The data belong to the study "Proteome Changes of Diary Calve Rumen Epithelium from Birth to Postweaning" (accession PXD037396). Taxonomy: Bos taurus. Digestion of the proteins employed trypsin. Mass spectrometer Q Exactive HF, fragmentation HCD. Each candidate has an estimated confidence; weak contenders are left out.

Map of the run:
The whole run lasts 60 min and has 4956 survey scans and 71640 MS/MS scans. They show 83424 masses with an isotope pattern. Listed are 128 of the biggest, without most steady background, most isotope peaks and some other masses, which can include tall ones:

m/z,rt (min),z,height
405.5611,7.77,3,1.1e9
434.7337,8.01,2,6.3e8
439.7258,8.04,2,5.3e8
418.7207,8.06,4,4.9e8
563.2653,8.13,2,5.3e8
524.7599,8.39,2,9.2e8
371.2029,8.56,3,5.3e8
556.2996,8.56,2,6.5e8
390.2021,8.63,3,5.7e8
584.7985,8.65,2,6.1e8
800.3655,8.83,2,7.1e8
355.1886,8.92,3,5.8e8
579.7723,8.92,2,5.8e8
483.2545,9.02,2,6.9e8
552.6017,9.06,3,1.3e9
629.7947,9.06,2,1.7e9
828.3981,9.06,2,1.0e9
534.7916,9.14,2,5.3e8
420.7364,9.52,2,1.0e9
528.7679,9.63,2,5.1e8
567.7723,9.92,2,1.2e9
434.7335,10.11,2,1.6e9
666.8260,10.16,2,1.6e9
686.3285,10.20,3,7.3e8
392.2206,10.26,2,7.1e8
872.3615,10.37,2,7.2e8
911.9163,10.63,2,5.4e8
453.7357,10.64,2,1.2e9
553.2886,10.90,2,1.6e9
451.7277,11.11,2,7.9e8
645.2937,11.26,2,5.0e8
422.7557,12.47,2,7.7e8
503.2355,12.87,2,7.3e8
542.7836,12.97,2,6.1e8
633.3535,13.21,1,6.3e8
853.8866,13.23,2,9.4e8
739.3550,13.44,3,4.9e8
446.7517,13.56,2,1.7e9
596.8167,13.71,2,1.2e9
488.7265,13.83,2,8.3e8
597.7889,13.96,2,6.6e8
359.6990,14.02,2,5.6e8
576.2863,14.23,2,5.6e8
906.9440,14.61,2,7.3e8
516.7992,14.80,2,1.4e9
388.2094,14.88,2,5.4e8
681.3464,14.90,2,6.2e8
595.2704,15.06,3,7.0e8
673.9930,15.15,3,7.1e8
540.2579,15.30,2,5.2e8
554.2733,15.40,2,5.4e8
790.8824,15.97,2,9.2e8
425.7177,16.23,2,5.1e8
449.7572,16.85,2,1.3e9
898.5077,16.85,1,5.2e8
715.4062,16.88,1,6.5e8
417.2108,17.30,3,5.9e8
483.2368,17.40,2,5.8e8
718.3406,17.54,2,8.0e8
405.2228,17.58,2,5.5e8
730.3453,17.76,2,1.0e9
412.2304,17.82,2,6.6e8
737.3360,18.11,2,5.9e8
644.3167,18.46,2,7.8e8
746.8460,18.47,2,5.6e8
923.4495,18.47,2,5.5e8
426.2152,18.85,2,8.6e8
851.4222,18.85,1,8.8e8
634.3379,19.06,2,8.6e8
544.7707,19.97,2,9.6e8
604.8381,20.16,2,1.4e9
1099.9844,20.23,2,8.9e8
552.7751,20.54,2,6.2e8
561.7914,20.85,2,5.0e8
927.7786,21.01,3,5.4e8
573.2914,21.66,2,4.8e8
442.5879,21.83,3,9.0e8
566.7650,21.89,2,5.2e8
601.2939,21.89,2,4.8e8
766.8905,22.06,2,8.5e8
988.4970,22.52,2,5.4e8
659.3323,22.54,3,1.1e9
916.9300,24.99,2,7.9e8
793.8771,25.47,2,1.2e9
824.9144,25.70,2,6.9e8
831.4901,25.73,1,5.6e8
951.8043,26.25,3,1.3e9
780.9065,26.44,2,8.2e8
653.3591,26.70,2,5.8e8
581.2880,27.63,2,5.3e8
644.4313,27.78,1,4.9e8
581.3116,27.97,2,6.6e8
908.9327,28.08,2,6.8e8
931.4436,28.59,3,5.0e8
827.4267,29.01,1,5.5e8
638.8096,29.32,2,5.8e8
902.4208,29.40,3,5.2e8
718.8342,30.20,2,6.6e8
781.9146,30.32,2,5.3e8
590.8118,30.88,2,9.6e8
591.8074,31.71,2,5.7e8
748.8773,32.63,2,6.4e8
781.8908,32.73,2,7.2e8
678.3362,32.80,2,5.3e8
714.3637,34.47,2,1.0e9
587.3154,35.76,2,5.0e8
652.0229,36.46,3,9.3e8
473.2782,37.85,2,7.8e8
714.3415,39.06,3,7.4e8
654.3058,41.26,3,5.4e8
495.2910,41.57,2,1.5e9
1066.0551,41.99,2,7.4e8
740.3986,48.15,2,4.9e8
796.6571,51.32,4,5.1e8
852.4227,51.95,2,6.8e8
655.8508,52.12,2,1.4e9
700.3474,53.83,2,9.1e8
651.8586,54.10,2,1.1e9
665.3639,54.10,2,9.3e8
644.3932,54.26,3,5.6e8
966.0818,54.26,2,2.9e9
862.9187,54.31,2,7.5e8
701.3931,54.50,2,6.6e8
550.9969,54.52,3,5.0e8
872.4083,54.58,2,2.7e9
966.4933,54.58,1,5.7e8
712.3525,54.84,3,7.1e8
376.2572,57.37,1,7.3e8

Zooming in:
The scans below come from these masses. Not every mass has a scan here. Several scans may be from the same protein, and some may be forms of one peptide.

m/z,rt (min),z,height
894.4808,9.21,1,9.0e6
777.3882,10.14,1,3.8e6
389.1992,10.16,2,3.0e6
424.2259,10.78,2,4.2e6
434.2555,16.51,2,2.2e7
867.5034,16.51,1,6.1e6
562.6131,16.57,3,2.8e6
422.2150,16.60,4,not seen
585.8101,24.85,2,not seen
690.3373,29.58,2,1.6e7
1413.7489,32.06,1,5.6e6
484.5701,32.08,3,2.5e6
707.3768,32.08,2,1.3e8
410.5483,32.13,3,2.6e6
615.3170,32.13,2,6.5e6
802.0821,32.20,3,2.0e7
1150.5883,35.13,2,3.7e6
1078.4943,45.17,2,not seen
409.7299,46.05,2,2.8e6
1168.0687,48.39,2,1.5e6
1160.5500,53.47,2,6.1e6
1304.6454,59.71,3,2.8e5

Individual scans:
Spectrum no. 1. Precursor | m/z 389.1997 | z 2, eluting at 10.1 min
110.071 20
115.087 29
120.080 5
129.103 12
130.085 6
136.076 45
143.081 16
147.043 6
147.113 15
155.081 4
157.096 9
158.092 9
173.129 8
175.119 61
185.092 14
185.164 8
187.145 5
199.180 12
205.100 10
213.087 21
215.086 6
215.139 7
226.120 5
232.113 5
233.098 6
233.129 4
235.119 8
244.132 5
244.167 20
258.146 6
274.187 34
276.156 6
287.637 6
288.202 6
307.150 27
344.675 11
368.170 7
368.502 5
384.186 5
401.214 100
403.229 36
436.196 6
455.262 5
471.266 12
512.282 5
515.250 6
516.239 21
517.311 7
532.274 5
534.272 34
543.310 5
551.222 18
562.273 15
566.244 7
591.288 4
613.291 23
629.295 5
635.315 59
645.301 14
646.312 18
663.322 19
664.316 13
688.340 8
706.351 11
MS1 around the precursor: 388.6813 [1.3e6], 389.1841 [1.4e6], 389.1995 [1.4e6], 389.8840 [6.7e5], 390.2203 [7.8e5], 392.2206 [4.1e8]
Identified fragments:
- 175.119: y1 +R
- 274.187: y2 +V
- 403.229: y3 +E
- 534.272: y4 +M
- 635.315: y5 +T
- 706.351: y6 +A
- 143.081: b2 +AA
- 244.132: b3 +T
- 158.092: y1-NH3
- 688.340: y6-H2O
- 344.675: y6-H2O^2+
- 226.120: b3-H2O
- 115.087: a2
Leading candidate: AATMEVR (confident, 99%)
From: Epiplakin 1 (EPPK1, A0A3Q1LMV9)

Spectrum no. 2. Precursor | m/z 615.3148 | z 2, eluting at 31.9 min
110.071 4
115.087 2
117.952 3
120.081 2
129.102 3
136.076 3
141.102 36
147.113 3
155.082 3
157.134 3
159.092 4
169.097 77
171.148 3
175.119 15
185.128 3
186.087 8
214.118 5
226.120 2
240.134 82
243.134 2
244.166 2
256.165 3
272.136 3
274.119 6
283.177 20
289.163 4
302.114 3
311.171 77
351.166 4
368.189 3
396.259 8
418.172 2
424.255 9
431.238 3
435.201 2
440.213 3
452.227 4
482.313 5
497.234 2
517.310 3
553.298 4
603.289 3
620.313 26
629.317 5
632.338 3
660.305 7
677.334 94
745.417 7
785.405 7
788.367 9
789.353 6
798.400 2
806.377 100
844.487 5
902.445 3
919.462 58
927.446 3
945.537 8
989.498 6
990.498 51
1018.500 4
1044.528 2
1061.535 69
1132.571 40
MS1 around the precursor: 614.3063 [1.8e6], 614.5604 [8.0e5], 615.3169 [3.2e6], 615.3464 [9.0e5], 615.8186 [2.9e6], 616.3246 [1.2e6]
Identified fragments:
- 175.119: y1 +R
- 289.163: y2 +N
- 452.227: y3 +Y
- 620.313: y5 +PA
- 677.334: y6 +G
- 806.377: y7 +E
- 919.462: y8 +I
- 990.498: y9 +A
- 1061.535: y10 +A
- 1132.571: y11 +A
- 169.097: b2 +PA
- 240.134: b3 +A
- 311.171: b4 +A
- 424.255: b5 +I
- 553.298: b6 +E
- 272.136: y2-NH3
- 435.201: y3-NH3
- 603.289: y5-NH3
- 660.305: y6-NH3
- 788.367: y7-H2O
- 789.353: y7-NH3
- 902.445: y8-NH3
- 141.102: a2
- 283.177: a4
- 396.259: a5
- 155.082: internal GP
- 157.134: internal AI-CO
- 185.128: internal AI
- 214.118: internal AAA
- 226.120: internal GPA
- 243.134: internal IE
- 256.165: internal AAI
- 136.076: imm. Y
Leading candidate: PAAAIEGPAYNR (confident, 99%)
From: Heat shock protein beta-1 (HSPB1, Q3T149)

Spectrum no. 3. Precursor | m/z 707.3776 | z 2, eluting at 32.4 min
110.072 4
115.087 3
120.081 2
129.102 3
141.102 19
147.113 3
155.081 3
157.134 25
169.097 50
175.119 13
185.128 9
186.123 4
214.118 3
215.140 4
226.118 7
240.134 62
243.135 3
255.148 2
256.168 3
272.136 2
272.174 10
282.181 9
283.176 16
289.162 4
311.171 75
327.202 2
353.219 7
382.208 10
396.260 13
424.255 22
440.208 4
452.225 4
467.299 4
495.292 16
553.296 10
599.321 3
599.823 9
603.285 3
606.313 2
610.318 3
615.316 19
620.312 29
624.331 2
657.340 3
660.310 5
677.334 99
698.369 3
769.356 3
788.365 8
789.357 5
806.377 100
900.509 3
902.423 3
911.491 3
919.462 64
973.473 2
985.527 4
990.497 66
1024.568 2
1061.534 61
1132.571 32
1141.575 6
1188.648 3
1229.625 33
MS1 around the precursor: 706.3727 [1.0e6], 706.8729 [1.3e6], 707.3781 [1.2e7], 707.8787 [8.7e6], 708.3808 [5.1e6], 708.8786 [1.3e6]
Against scan 2, this peptide measures about 184.13 Da heavier. Recurring here: that scan's y3, y5, y6, y7, y8, y9, y10 and y11. Moved by the same mass: scan 2's b2 to 353.219 (b4 here), b3 to 424.255 (b5 here), b4 to 495.292 (b6 here).
Identified fragments:
- 175.119: y1 +R
- 289.162: y2 +N
- 452.225: y3 +Y
- 620.312: y5 +PA
- 677.334: y6 +G
- 806.377: y7 +E
- 919.462: y8 +I
- 990.497: y9 +A
- 1061.534: y10 +A
- 1132.571: y11 +A
- 1229.625: y12 +P
- 615.316: y12^2+
- 185.128: b2 +AL
- 282.181: b3 +P
- 353.219: b4 +A
- 424.255: b5 +A
- 495.292: b6 +A
- 272.136: y2-NH3
- 603.285: y5-NH3
- 660.310: y6-NH3
- 788.365: y7-H2O
- 789.357: y7-NH3
- 973.473: y9-NH3
- 606.313: y12-H2O^2+
- 157.134: a2
- 396.260: a5
- 467.299: a6
- 698.369: precursor-H2O^2+
- 141.102: internal PA-CO
- 155.081: internal GP
- 169.097: internal PA
- 214.118: internal AAA
- 215.140: internal IE-CO
- 226.118: internal GPA
- 240.134: internal PAA
- 243.135: internal IE
- 311.171: internal PAAA
- 327.202: internal AAAI
- 553.296: internal PAAAIE
Leading candidate: ALPAAAIEGPAYNR (confident, 99%)
From: Heat shock protein beta-1 (HSPB1, Q3T149)

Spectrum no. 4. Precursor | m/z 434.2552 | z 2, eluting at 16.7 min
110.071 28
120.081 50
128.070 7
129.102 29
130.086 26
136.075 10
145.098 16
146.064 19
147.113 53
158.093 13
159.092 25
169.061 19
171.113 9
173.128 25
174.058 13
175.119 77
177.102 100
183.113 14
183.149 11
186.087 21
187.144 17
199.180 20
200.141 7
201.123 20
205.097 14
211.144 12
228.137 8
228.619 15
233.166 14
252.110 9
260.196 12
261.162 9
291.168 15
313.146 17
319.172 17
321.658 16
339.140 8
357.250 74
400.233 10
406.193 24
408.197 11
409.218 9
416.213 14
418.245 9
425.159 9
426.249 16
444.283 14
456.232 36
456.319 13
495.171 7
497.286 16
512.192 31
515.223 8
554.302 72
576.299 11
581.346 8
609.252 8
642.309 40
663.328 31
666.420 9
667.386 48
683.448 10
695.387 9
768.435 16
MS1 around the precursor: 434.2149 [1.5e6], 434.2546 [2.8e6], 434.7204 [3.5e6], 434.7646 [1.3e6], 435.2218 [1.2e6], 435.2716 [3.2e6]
Identified fragments:
- 175.119: y1 +R
- 426.249: y4 +GPP
- 497.286: y5 +A
- 554.302: y6 +G
- 667.386: y7 +L
- 768.435: y8 +T
- 201.123: b2 +VT
- 158.093: y1-NH3
- 409.218: y4-NH3
- 183.113: b2-H2O
- 173.128: a2
- 186.087: internal GAG
Leading candidate: VTLGAGPPR (confident, 99%)
From: Epiplakin 1 (EPPK1, A0A3Q1LMV9)

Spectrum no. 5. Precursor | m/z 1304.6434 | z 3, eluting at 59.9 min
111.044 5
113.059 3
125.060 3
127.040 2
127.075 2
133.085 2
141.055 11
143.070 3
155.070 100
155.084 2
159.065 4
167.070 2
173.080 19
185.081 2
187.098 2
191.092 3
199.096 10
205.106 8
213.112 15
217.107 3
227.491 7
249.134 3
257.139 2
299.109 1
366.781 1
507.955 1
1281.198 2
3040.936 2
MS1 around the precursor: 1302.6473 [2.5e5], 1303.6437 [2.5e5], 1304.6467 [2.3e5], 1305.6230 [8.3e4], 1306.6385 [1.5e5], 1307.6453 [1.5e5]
Identified fragments: no assignments
Leading candidate: unknown

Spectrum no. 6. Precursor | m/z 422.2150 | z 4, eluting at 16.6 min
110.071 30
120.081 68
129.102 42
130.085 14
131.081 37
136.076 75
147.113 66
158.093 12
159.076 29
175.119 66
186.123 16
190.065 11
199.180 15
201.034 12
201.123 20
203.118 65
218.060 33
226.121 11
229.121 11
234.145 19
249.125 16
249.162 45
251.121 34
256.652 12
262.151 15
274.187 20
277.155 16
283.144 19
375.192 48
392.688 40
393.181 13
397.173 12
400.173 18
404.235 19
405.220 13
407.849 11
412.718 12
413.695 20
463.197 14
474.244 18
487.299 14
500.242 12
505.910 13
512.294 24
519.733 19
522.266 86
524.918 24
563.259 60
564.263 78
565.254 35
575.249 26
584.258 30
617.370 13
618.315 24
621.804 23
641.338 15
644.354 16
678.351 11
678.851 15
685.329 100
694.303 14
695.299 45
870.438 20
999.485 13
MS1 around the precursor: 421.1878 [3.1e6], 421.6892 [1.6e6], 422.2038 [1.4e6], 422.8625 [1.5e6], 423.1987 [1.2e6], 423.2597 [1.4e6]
Identified fragments:
- 175.119: y1 +R
- 262.151: y2 +S
- 512.294: y4 +HL
- 256.652: y4^2+
- 641.338: y5 +E
- 870.438: y7 +TQ
- 999.485: y8 +E
- 500.242: y8^2+
- 621.804: y10^2+ +DK
- 678.351: y11^2+ +L
- 505.910: y12^3+ +C(cam)
- 524.918: y13^3+ +G
- 158.093: y1-NH3
- 110.071: imm. H
- 678.851: y11^2+ isotope
Leading candidate: LGC(cam)LDKETQEHLSR (probable, 90%)
From: Epiplakin 1 (EPPK1, A0A3Q1LMV9)

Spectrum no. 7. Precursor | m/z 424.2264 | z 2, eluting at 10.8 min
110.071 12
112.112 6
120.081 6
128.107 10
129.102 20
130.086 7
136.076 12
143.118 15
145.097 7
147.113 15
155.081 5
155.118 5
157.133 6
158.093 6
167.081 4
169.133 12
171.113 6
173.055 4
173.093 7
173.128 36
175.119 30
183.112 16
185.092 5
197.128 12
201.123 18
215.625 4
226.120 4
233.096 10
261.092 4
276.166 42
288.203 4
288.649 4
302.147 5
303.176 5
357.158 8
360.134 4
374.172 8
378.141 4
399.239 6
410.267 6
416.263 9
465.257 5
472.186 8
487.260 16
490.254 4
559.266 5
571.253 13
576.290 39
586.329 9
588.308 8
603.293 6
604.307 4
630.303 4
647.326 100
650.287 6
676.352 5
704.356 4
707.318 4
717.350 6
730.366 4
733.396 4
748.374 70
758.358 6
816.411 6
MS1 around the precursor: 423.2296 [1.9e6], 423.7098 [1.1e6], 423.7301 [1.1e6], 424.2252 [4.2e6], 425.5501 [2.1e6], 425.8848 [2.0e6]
Identified fragments:
- 175.119: y1 +R
- 288.203: y2 +L
- 416.263: y3 +Q
- 576.290: y4 +C(cam)
- 288.649: y4^2+
- 647.326: y5 +A
- 748.374: y6 +T
- 201.123: b2 +VT
- 158.093: y1-NH3
- 399.239: y3-NH3
- 559.266: y4-NH3
- 630.303: y5-NH3
- 730.366: y6-H2O
- 183.112: b2-H2O
- 173.128: a2
- 145.097: internal TA-CO
- 155.081: internal TA-H2O
- 173.093: internal TA
- 360.134: internal AC(cam)Q
Leading candidate: VTAC(cam)QLR (confident, 99%)
From: Epiplakin 1 (EPPK1, A0A3Q1LMV9)

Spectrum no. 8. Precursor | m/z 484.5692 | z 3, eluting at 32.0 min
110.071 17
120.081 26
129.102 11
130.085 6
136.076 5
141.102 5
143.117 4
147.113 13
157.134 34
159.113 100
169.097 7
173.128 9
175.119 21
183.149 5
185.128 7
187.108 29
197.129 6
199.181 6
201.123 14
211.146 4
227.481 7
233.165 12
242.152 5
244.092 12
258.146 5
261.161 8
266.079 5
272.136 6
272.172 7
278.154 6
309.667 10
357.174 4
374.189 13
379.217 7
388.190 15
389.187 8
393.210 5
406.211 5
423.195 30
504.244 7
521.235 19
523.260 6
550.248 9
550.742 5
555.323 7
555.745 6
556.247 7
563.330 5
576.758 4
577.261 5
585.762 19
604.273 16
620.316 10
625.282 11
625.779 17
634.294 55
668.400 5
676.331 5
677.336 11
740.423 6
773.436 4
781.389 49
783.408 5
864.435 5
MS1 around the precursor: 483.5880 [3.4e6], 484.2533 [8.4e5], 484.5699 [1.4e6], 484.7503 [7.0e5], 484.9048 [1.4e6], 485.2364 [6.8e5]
Compared with scan 3, the neutral mass is about 37.95 Da heavier. Recurring here: scan 3's b2, y1, y5 and y6. Shifted by that mass, divided by the ion's charge: scan 3's y12^2+ to 634.294.
Identified fragments:
- 175.119: y1 +R
- 523.260: y4 +AYN
- 620.316: y5 +P
- 677.336: y6 +G
- 550.248: y10^2+
- 585.762: y11^2+ +A
- 634.294: y12^2+ +P
- 423.195: y12^3+
- 185.128: b2 +AL
- 272.136: y2-NH3
- 576.758: y11-H2O^2+
- 577.261: y11-NH3^2+
- 625.282: y12-H2O^2+
- 625.779: y12-NH3^2+
- 157.134: a2
- 136.076: imm. Y
Leading candidate: ALPAAAIEGPAYNR plus a calcium ion in place of two protons (+37.947 Da), site not determined (probable, 90%)
From: Heat shock protein beta-1 (HSPB1, Q3T149)

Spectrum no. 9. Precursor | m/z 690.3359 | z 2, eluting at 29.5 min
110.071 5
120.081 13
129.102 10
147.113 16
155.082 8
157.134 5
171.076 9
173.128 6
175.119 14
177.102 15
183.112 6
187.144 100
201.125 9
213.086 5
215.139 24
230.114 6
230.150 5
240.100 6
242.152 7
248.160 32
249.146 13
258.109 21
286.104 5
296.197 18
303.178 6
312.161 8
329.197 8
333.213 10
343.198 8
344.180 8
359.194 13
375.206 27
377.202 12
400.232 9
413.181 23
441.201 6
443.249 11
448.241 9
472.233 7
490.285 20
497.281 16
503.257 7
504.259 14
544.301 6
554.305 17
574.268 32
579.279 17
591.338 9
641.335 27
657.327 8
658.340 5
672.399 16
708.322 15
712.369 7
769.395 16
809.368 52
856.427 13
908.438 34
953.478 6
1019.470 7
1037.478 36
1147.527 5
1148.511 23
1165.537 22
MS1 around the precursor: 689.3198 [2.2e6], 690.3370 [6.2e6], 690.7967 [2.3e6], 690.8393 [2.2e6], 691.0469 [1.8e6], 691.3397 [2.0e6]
Identified fragments:
- 147.113: y1 +K
- 333.213: y3 +SV
- 448.241: y4 +D
- 579.279: y5 +M
- 708.322: y6 +E
- 809.368: y7 +T
- 908.438: y8 +V
- 1037.478: y9 +E
- 1165.537: y10 +Q
- 215.139: b2 +TL
- 343.198: b3 +Q
- 129.102: y1-H2O
- 1019.470: y9-H2O
- 1147.527: y10-H2O
- 1148.511: y10-NH3
- 574.268: y10-H2O^2+
- 187.144: a2
- 173.128: internal VT-CO
- 183.112: internal VT-H2O
- 201.125: internal VT
- 230.114: internal QE-CO
- 240.100: internal QE-H2O
- 242.152: internal LQ
- 258.109: internal QE
Leading candidate: TLQEVTEMDSVK (confident, 99%)
From: Epiplakin 1 (EPPK1, A0A3Q1LMV9)

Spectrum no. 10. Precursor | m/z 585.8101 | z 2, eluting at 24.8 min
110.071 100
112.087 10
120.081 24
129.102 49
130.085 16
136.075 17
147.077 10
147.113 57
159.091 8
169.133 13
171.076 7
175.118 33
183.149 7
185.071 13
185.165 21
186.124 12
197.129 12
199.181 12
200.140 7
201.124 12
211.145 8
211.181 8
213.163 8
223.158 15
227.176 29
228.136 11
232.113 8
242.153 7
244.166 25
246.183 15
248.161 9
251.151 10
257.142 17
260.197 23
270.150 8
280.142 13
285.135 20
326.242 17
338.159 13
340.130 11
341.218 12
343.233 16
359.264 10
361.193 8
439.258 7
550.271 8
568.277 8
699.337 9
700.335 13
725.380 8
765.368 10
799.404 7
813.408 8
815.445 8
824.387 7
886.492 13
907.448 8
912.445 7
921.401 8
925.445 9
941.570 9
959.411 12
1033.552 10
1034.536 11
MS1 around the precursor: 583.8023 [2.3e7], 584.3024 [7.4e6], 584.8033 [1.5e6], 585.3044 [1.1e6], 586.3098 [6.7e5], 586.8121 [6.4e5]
Identified fragments:
- 147.113: y1 +K
- 246.183: y2 +V
- 815.445: y7
- 886.492: y8 +A
- 1033.552: y9 +F
- 285.135: b2 +HF
- 824.387: b7
- 925.445: b8 +T
- 129.102: y1-H2O
- 130.085: y1-NH3
- 338.159: b3-H2O
- 907.448: b8-H2O
- 257.142: a2
- 110.071: imm. H
- 120.081: imm. F
Leading candidate: HFAPEELTVK (confident, 99%)
From: Heat shock protein beta-1 (HSPB1, Q3T149)

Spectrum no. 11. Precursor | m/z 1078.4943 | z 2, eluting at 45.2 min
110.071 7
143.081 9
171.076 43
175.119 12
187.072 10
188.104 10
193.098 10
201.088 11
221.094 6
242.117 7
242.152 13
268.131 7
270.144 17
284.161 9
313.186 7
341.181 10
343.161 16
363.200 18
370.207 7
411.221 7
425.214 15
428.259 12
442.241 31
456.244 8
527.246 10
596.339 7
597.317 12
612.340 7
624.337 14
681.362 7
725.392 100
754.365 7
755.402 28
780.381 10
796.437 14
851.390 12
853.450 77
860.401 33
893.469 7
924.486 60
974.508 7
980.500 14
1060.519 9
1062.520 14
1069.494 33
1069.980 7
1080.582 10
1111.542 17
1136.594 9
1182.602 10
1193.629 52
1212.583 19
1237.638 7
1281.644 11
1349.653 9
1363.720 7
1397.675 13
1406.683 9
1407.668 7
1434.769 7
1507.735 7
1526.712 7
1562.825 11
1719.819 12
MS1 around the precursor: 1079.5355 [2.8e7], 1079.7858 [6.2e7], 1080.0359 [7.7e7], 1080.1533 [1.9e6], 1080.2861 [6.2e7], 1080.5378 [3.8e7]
Identified fragments:
- 175.119: y1 +R
- 780.381: y6
- 893.469: y7 +L
- 980.500: y8 +S
- 1111.542: y9 +M
- 1212.583: y10 +T
- 1349.653: y11 +H
- 1406.683: y12 +G
- 1507.735: y13 +T
- 754.365: y13^2+
- 1719.819: y15 +PD
- 860.401: y15^2+
- 221.094: b2 +GY
- 851.390: y15-H2O^2+
- 193.098: a2
- 1069.494: precursor-H2O^2+
- 1069.980: precursor-NH3^2+
- 110.071: imm. H
Leading candidate: GYTDPDTGHTMSLFQAMQR (probable, 90%)
From: Epiplakin 1 (EPPK1, A0A3Q1LMV9)

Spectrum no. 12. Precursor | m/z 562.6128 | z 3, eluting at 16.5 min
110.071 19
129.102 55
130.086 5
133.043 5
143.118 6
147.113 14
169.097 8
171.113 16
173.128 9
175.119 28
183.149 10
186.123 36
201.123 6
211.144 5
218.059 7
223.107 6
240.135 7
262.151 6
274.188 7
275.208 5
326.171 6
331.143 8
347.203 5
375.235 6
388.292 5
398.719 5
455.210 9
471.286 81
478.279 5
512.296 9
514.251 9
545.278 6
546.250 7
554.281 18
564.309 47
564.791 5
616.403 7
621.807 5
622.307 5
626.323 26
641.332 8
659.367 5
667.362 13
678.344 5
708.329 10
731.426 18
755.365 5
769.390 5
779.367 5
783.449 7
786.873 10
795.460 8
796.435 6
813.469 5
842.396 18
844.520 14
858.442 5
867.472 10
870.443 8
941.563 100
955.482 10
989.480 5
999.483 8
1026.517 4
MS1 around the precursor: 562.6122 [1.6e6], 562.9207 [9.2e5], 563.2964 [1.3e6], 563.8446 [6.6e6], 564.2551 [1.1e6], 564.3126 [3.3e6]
The same neutral mass as scan 6, at another charge and at about the same time. The peaks in common include scan 6's y1, y2, y4, y5, y7, y8, y10^2+ and y11^2+.
Identified fragments:
- 175.119: y1 +R
- 262.151: y2 +S
- 375.235: y3 +L
- 512.296: y4 +H
- 641.332: y5 +E
- 769.390: y6 +Q
- 870.443: y7 +T
- 999.483: y8 +E
- 621.807: y10^2+ +DK
- 678.344: y11^2+ +L
- 786.873: y13^2+ +GC(cam)
- 171.113: b2 +LG
- 331.143: b3 +C(cam)
- 514.251: b9-H2O^2+
- 143.118: a2
- 110.071: imm. H
- 133.043: imm. C(cam)
- 622.307: y10^2+ isotope
Leading candidate: LGC(cam)LDKETQEHLSR (confident, 99%)
From: Epiplakin 1 (EPPK1, A0A3Q1LMV9)

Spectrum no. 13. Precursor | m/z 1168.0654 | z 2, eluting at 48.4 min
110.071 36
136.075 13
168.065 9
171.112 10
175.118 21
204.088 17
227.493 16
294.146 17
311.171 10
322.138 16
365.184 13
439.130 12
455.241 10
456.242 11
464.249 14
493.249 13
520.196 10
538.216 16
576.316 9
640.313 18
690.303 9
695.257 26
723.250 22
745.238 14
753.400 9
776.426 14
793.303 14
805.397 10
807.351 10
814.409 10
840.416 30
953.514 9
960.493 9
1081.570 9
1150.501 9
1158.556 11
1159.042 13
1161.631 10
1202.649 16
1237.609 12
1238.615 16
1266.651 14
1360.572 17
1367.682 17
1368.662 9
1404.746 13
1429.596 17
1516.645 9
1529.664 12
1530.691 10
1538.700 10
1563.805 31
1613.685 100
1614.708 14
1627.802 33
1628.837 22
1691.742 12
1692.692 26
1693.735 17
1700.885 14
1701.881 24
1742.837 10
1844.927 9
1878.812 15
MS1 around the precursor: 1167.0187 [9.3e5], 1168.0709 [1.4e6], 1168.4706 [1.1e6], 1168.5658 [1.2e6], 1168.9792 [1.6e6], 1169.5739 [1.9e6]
Identified fragments:
- 294.146: y2 +M(ox)K
- 365.184: y3 +A
- 493.249: y4 +Q
- 640.313: y5 +F
- 753.400: y6 +L
- 840.416: y7 +S
- 953.514: y8 +I
- 1081.570: y9 +Q
- 1266.651: y11 +GQ
- 1367.682: y12 +T
- 1627.802: y14 +PY
- 814.409: y14^2+
- 1742.837: y15 +D
- 171.112: b2 +AV
- 576.316: y5-CH4SO
- 776.426: y7-CH4SO
- 1202.649: y11-CH4SO
- 1563.805: y14-CH4SO
- 805.397: y14-H2O^2+
- 311.171: b4-H2O
- 690.303: b7-H2O
- 1159.042: precursor-H2O^2+
- 322.138: internal TGY
- 136.075: imm. Y
Leading candidate: AVTGYTDPYTGQQISLFQAM(ox)K (confident, 99%)
From: Epiplakin 1 (EPPK1, A0A3Q1LMV9)

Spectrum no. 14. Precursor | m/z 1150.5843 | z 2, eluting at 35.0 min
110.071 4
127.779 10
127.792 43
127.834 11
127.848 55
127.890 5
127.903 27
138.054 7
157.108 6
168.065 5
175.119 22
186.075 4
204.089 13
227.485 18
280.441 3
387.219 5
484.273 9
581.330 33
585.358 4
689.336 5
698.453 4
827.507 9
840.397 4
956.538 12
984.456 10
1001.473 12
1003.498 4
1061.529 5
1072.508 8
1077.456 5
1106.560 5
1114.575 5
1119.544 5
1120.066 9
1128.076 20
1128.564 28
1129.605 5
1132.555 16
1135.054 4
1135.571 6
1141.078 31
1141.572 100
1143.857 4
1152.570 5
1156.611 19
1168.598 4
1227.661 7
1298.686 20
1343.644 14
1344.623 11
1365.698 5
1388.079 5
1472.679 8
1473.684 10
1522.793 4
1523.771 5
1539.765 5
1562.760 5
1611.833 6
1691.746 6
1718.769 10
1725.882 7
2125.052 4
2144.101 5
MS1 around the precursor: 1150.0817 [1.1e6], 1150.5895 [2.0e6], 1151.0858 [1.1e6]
Identified fragments:
- 175.119: y1 +R
- 689.336: y8
- 1001.473: y11 +PSQ
- 1072.508: y12 +A
- 1343.644: y15 +AEA
- 1472.679: y16 +E
- 698.453: b6
- 827.507: b7 +E
- 956.538: b8 +E
- 1156.611: b10 +AE
- 1227.661: b11 +A
- 1298.686: b12 +A
- 2125.052: b22
- 157.108: y1-H2O
- 984.456: y11-NH3
- 1141.078: precursor-H2O^2+
- 1141.572: precursor-NH3^2+
- 1473.684: y16 isotope
Leading candidate: RLTTIIEEAEAAPSQGGGASGQR selected as M+1 (probable, 90%)
From: Epiplakin 1 (EPPK1, A0A3Q1LMV9)

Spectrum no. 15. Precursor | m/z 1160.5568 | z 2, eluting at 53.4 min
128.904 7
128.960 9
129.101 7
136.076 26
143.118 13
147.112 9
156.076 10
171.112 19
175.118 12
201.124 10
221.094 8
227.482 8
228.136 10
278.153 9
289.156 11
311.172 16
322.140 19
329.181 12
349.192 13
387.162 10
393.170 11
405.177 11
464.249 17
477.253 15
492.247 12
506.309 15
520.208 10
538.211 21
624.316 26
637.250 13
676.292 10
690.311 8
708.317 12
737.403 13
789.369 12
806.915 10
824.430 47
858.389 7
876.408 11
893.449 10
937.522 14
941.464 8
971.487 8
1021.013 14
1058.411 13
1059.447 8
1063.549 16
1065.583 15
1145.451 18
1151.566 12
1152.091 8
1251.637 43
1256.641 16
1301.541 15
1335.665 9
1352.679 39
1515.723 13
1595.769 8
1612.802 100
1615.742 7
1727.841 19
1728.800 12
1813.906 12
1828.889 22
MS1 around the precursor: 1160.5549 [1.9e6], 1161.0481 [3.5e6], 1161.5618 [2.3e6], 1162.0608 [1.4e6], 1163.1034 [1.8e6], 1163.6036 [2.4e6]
Identified fragments:
- 147.112: y1 +K
- 278.153: y2 +M
- 349.192: y3 +A
- 477.253: y4 +Q
- 624.316: y5 +F
- 737.403: y6 +L
- 824.430: y7 +S
- 937.522: y8 +I
- 1065.583: y9 +Q
- 1251.637: y11 +GE
- 1352.679: y12 +T
- 1515.723: y13 +Y
- 1612.802: y14 +P
- 806.915: y14^2+
- 1727.841: y15 +D
- 1828.889: y16 +T
- 171.112: b2 +AV
- 329.181: b4 +TG
- 492.247: b5 +Y
- 708.317: b7 +TD
- 129.101: y1-H2O
- 1335.665: y12-NH3
- 1595.769: y14-NH3
- 311.172: b4-H2O
- 690.311: b7-H2O
- 143.118: a2
- 464.249: a5
- 1151.566: precursor-H2O^2+
- 201.124: internal VT
- 322.140: internal TGY
- 676.292: internal PYTGEQ
- 136.076: imm. Y
Leading candidate: AVTGYTDPYTGEQISLFQAMK (confident, 99%)
From: Epiplakin 1 (EPPK1, A0A3Q1LMV9)

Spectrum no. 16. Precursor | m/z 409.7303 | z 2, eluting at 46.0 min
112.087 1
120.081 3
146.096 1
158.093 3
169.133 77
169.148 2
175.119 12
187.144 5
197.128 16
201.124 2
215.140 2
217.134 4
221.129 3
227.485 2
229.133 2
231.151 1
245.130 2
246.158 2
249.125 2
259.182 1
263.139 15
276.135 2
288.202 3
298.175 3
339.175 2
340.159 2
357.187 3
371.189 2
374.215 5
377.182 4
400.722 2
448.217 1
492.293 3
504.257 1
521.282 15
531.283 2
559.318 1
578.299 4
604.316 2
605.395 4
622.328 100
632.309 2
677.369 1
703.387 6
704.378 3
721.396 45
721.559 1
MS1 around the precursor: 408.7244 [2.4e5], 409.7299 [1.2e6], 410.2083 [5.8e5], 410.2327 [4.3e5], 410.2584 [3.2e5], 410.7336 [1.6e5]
Identified fragments:
- 175.119: y1 +R
- 246.158: y2 +A
- 374.215: y3 +Q
- 521.282: y4 +F
- 622.328: y5 +T
- 721.396: y6 +V
- 197.128: b2 +PV
- 298.175: b3 +T
- 158.093: y1-NH3
- 229.133: y2-NH3
- 357.187: y3-NH3
- 504.257: y4-NH3
- 604.316: y5-H2O
- 703.387: y6-H2O
- 704.378: y6-NH3
- 169.133: a2
- 400.722: precursor-H2O^2+
- 201.124: internal VT
- 221.129: internal TF-CO
- 249.125: internal TF
- 276.135: internal FQ
- 377.182: internal TFQ
- 448.217: internal TFQA
- 112.087: imm. R-NH3
- 120.081: imm. F
Leading candidate: PVTFQAR (confident, 99%)
From: Heat shock protein beta-1 (HSPB1, Q3T149)

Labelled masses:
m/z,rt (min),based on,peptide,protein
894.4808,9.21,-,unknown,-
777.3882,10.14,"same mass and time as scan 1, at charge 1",AATMEVR,EPPK1
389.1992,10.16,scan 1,AATMEVR,EPPK1
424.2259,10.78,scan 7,VTAC(cam)QLR,EPPK1
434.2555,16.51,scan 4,VTLGAGPPR,EPPK1
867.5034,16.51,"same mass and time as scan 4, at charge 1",VTLGAGPPR,EPPK1
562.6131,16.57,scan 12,LGC(cam)LDKETQEHLSR,EPPK1
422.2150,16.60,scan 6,LGC(cam)LDKETQEHLSR,EPPK1
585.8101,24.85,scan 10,HFAPEELTVK,HSPB1
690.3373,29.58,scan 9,TLQEVTEMDSVK,EPPK1
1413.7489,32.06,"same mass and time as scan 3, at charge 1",ALPAAAIEGPAYNR,HSPB1
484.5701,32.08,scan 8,"ALPAAAIEGPAYNR and a calcium ion in place of two protons (+37.947 Da), position not fixed by the fragments",HSPB1
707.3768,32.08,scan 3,ALPAAAIEGPAYNR,HSPB1
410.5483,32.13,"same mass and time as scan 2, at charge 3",PAAAIEGPAYNR,HSPB1
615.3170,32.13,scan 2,PAAAIEGPAYNR,HSPB1
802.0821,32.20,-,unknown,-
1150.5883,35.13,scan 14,RLTTIIEEAEAAPSQGGGASGQR selected as M+1,EPPK1
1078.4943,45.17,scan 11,GYTDPDTGHTMSLFQAMQR,EPPK1
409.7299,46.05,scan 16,PVTFQAR,HSPB1
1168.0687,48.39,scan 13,AVTGYTDPYTGQQISLFQAM(ox)K,EPPK1
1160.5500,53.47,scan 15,AVTGYTDPYTGEQISLFQAMK,EPPK1
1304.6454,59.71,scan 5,unknown,-

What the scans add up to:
- Scans 1, 4, 6, 7, 9, 11, 12, 13, 14 and 15: 9 peptides of Epiplakin 1 (EPPK1, A0A3Q1LMV9). These scans cover residues 420-433, 687-707, 887-893, 1647-1667, 1975-1993, 2438-2446, 2512-2518, 2563-2585 and 2720-2731 of its 3449 residues.
- Scans 2, 3, 8, 10 and 16: 4 peptides of Heat shock protein beta-1 (HSPB1, Q3T149). These scans cover residues 58-71, 99-108 and 178-184 of its 201 residues.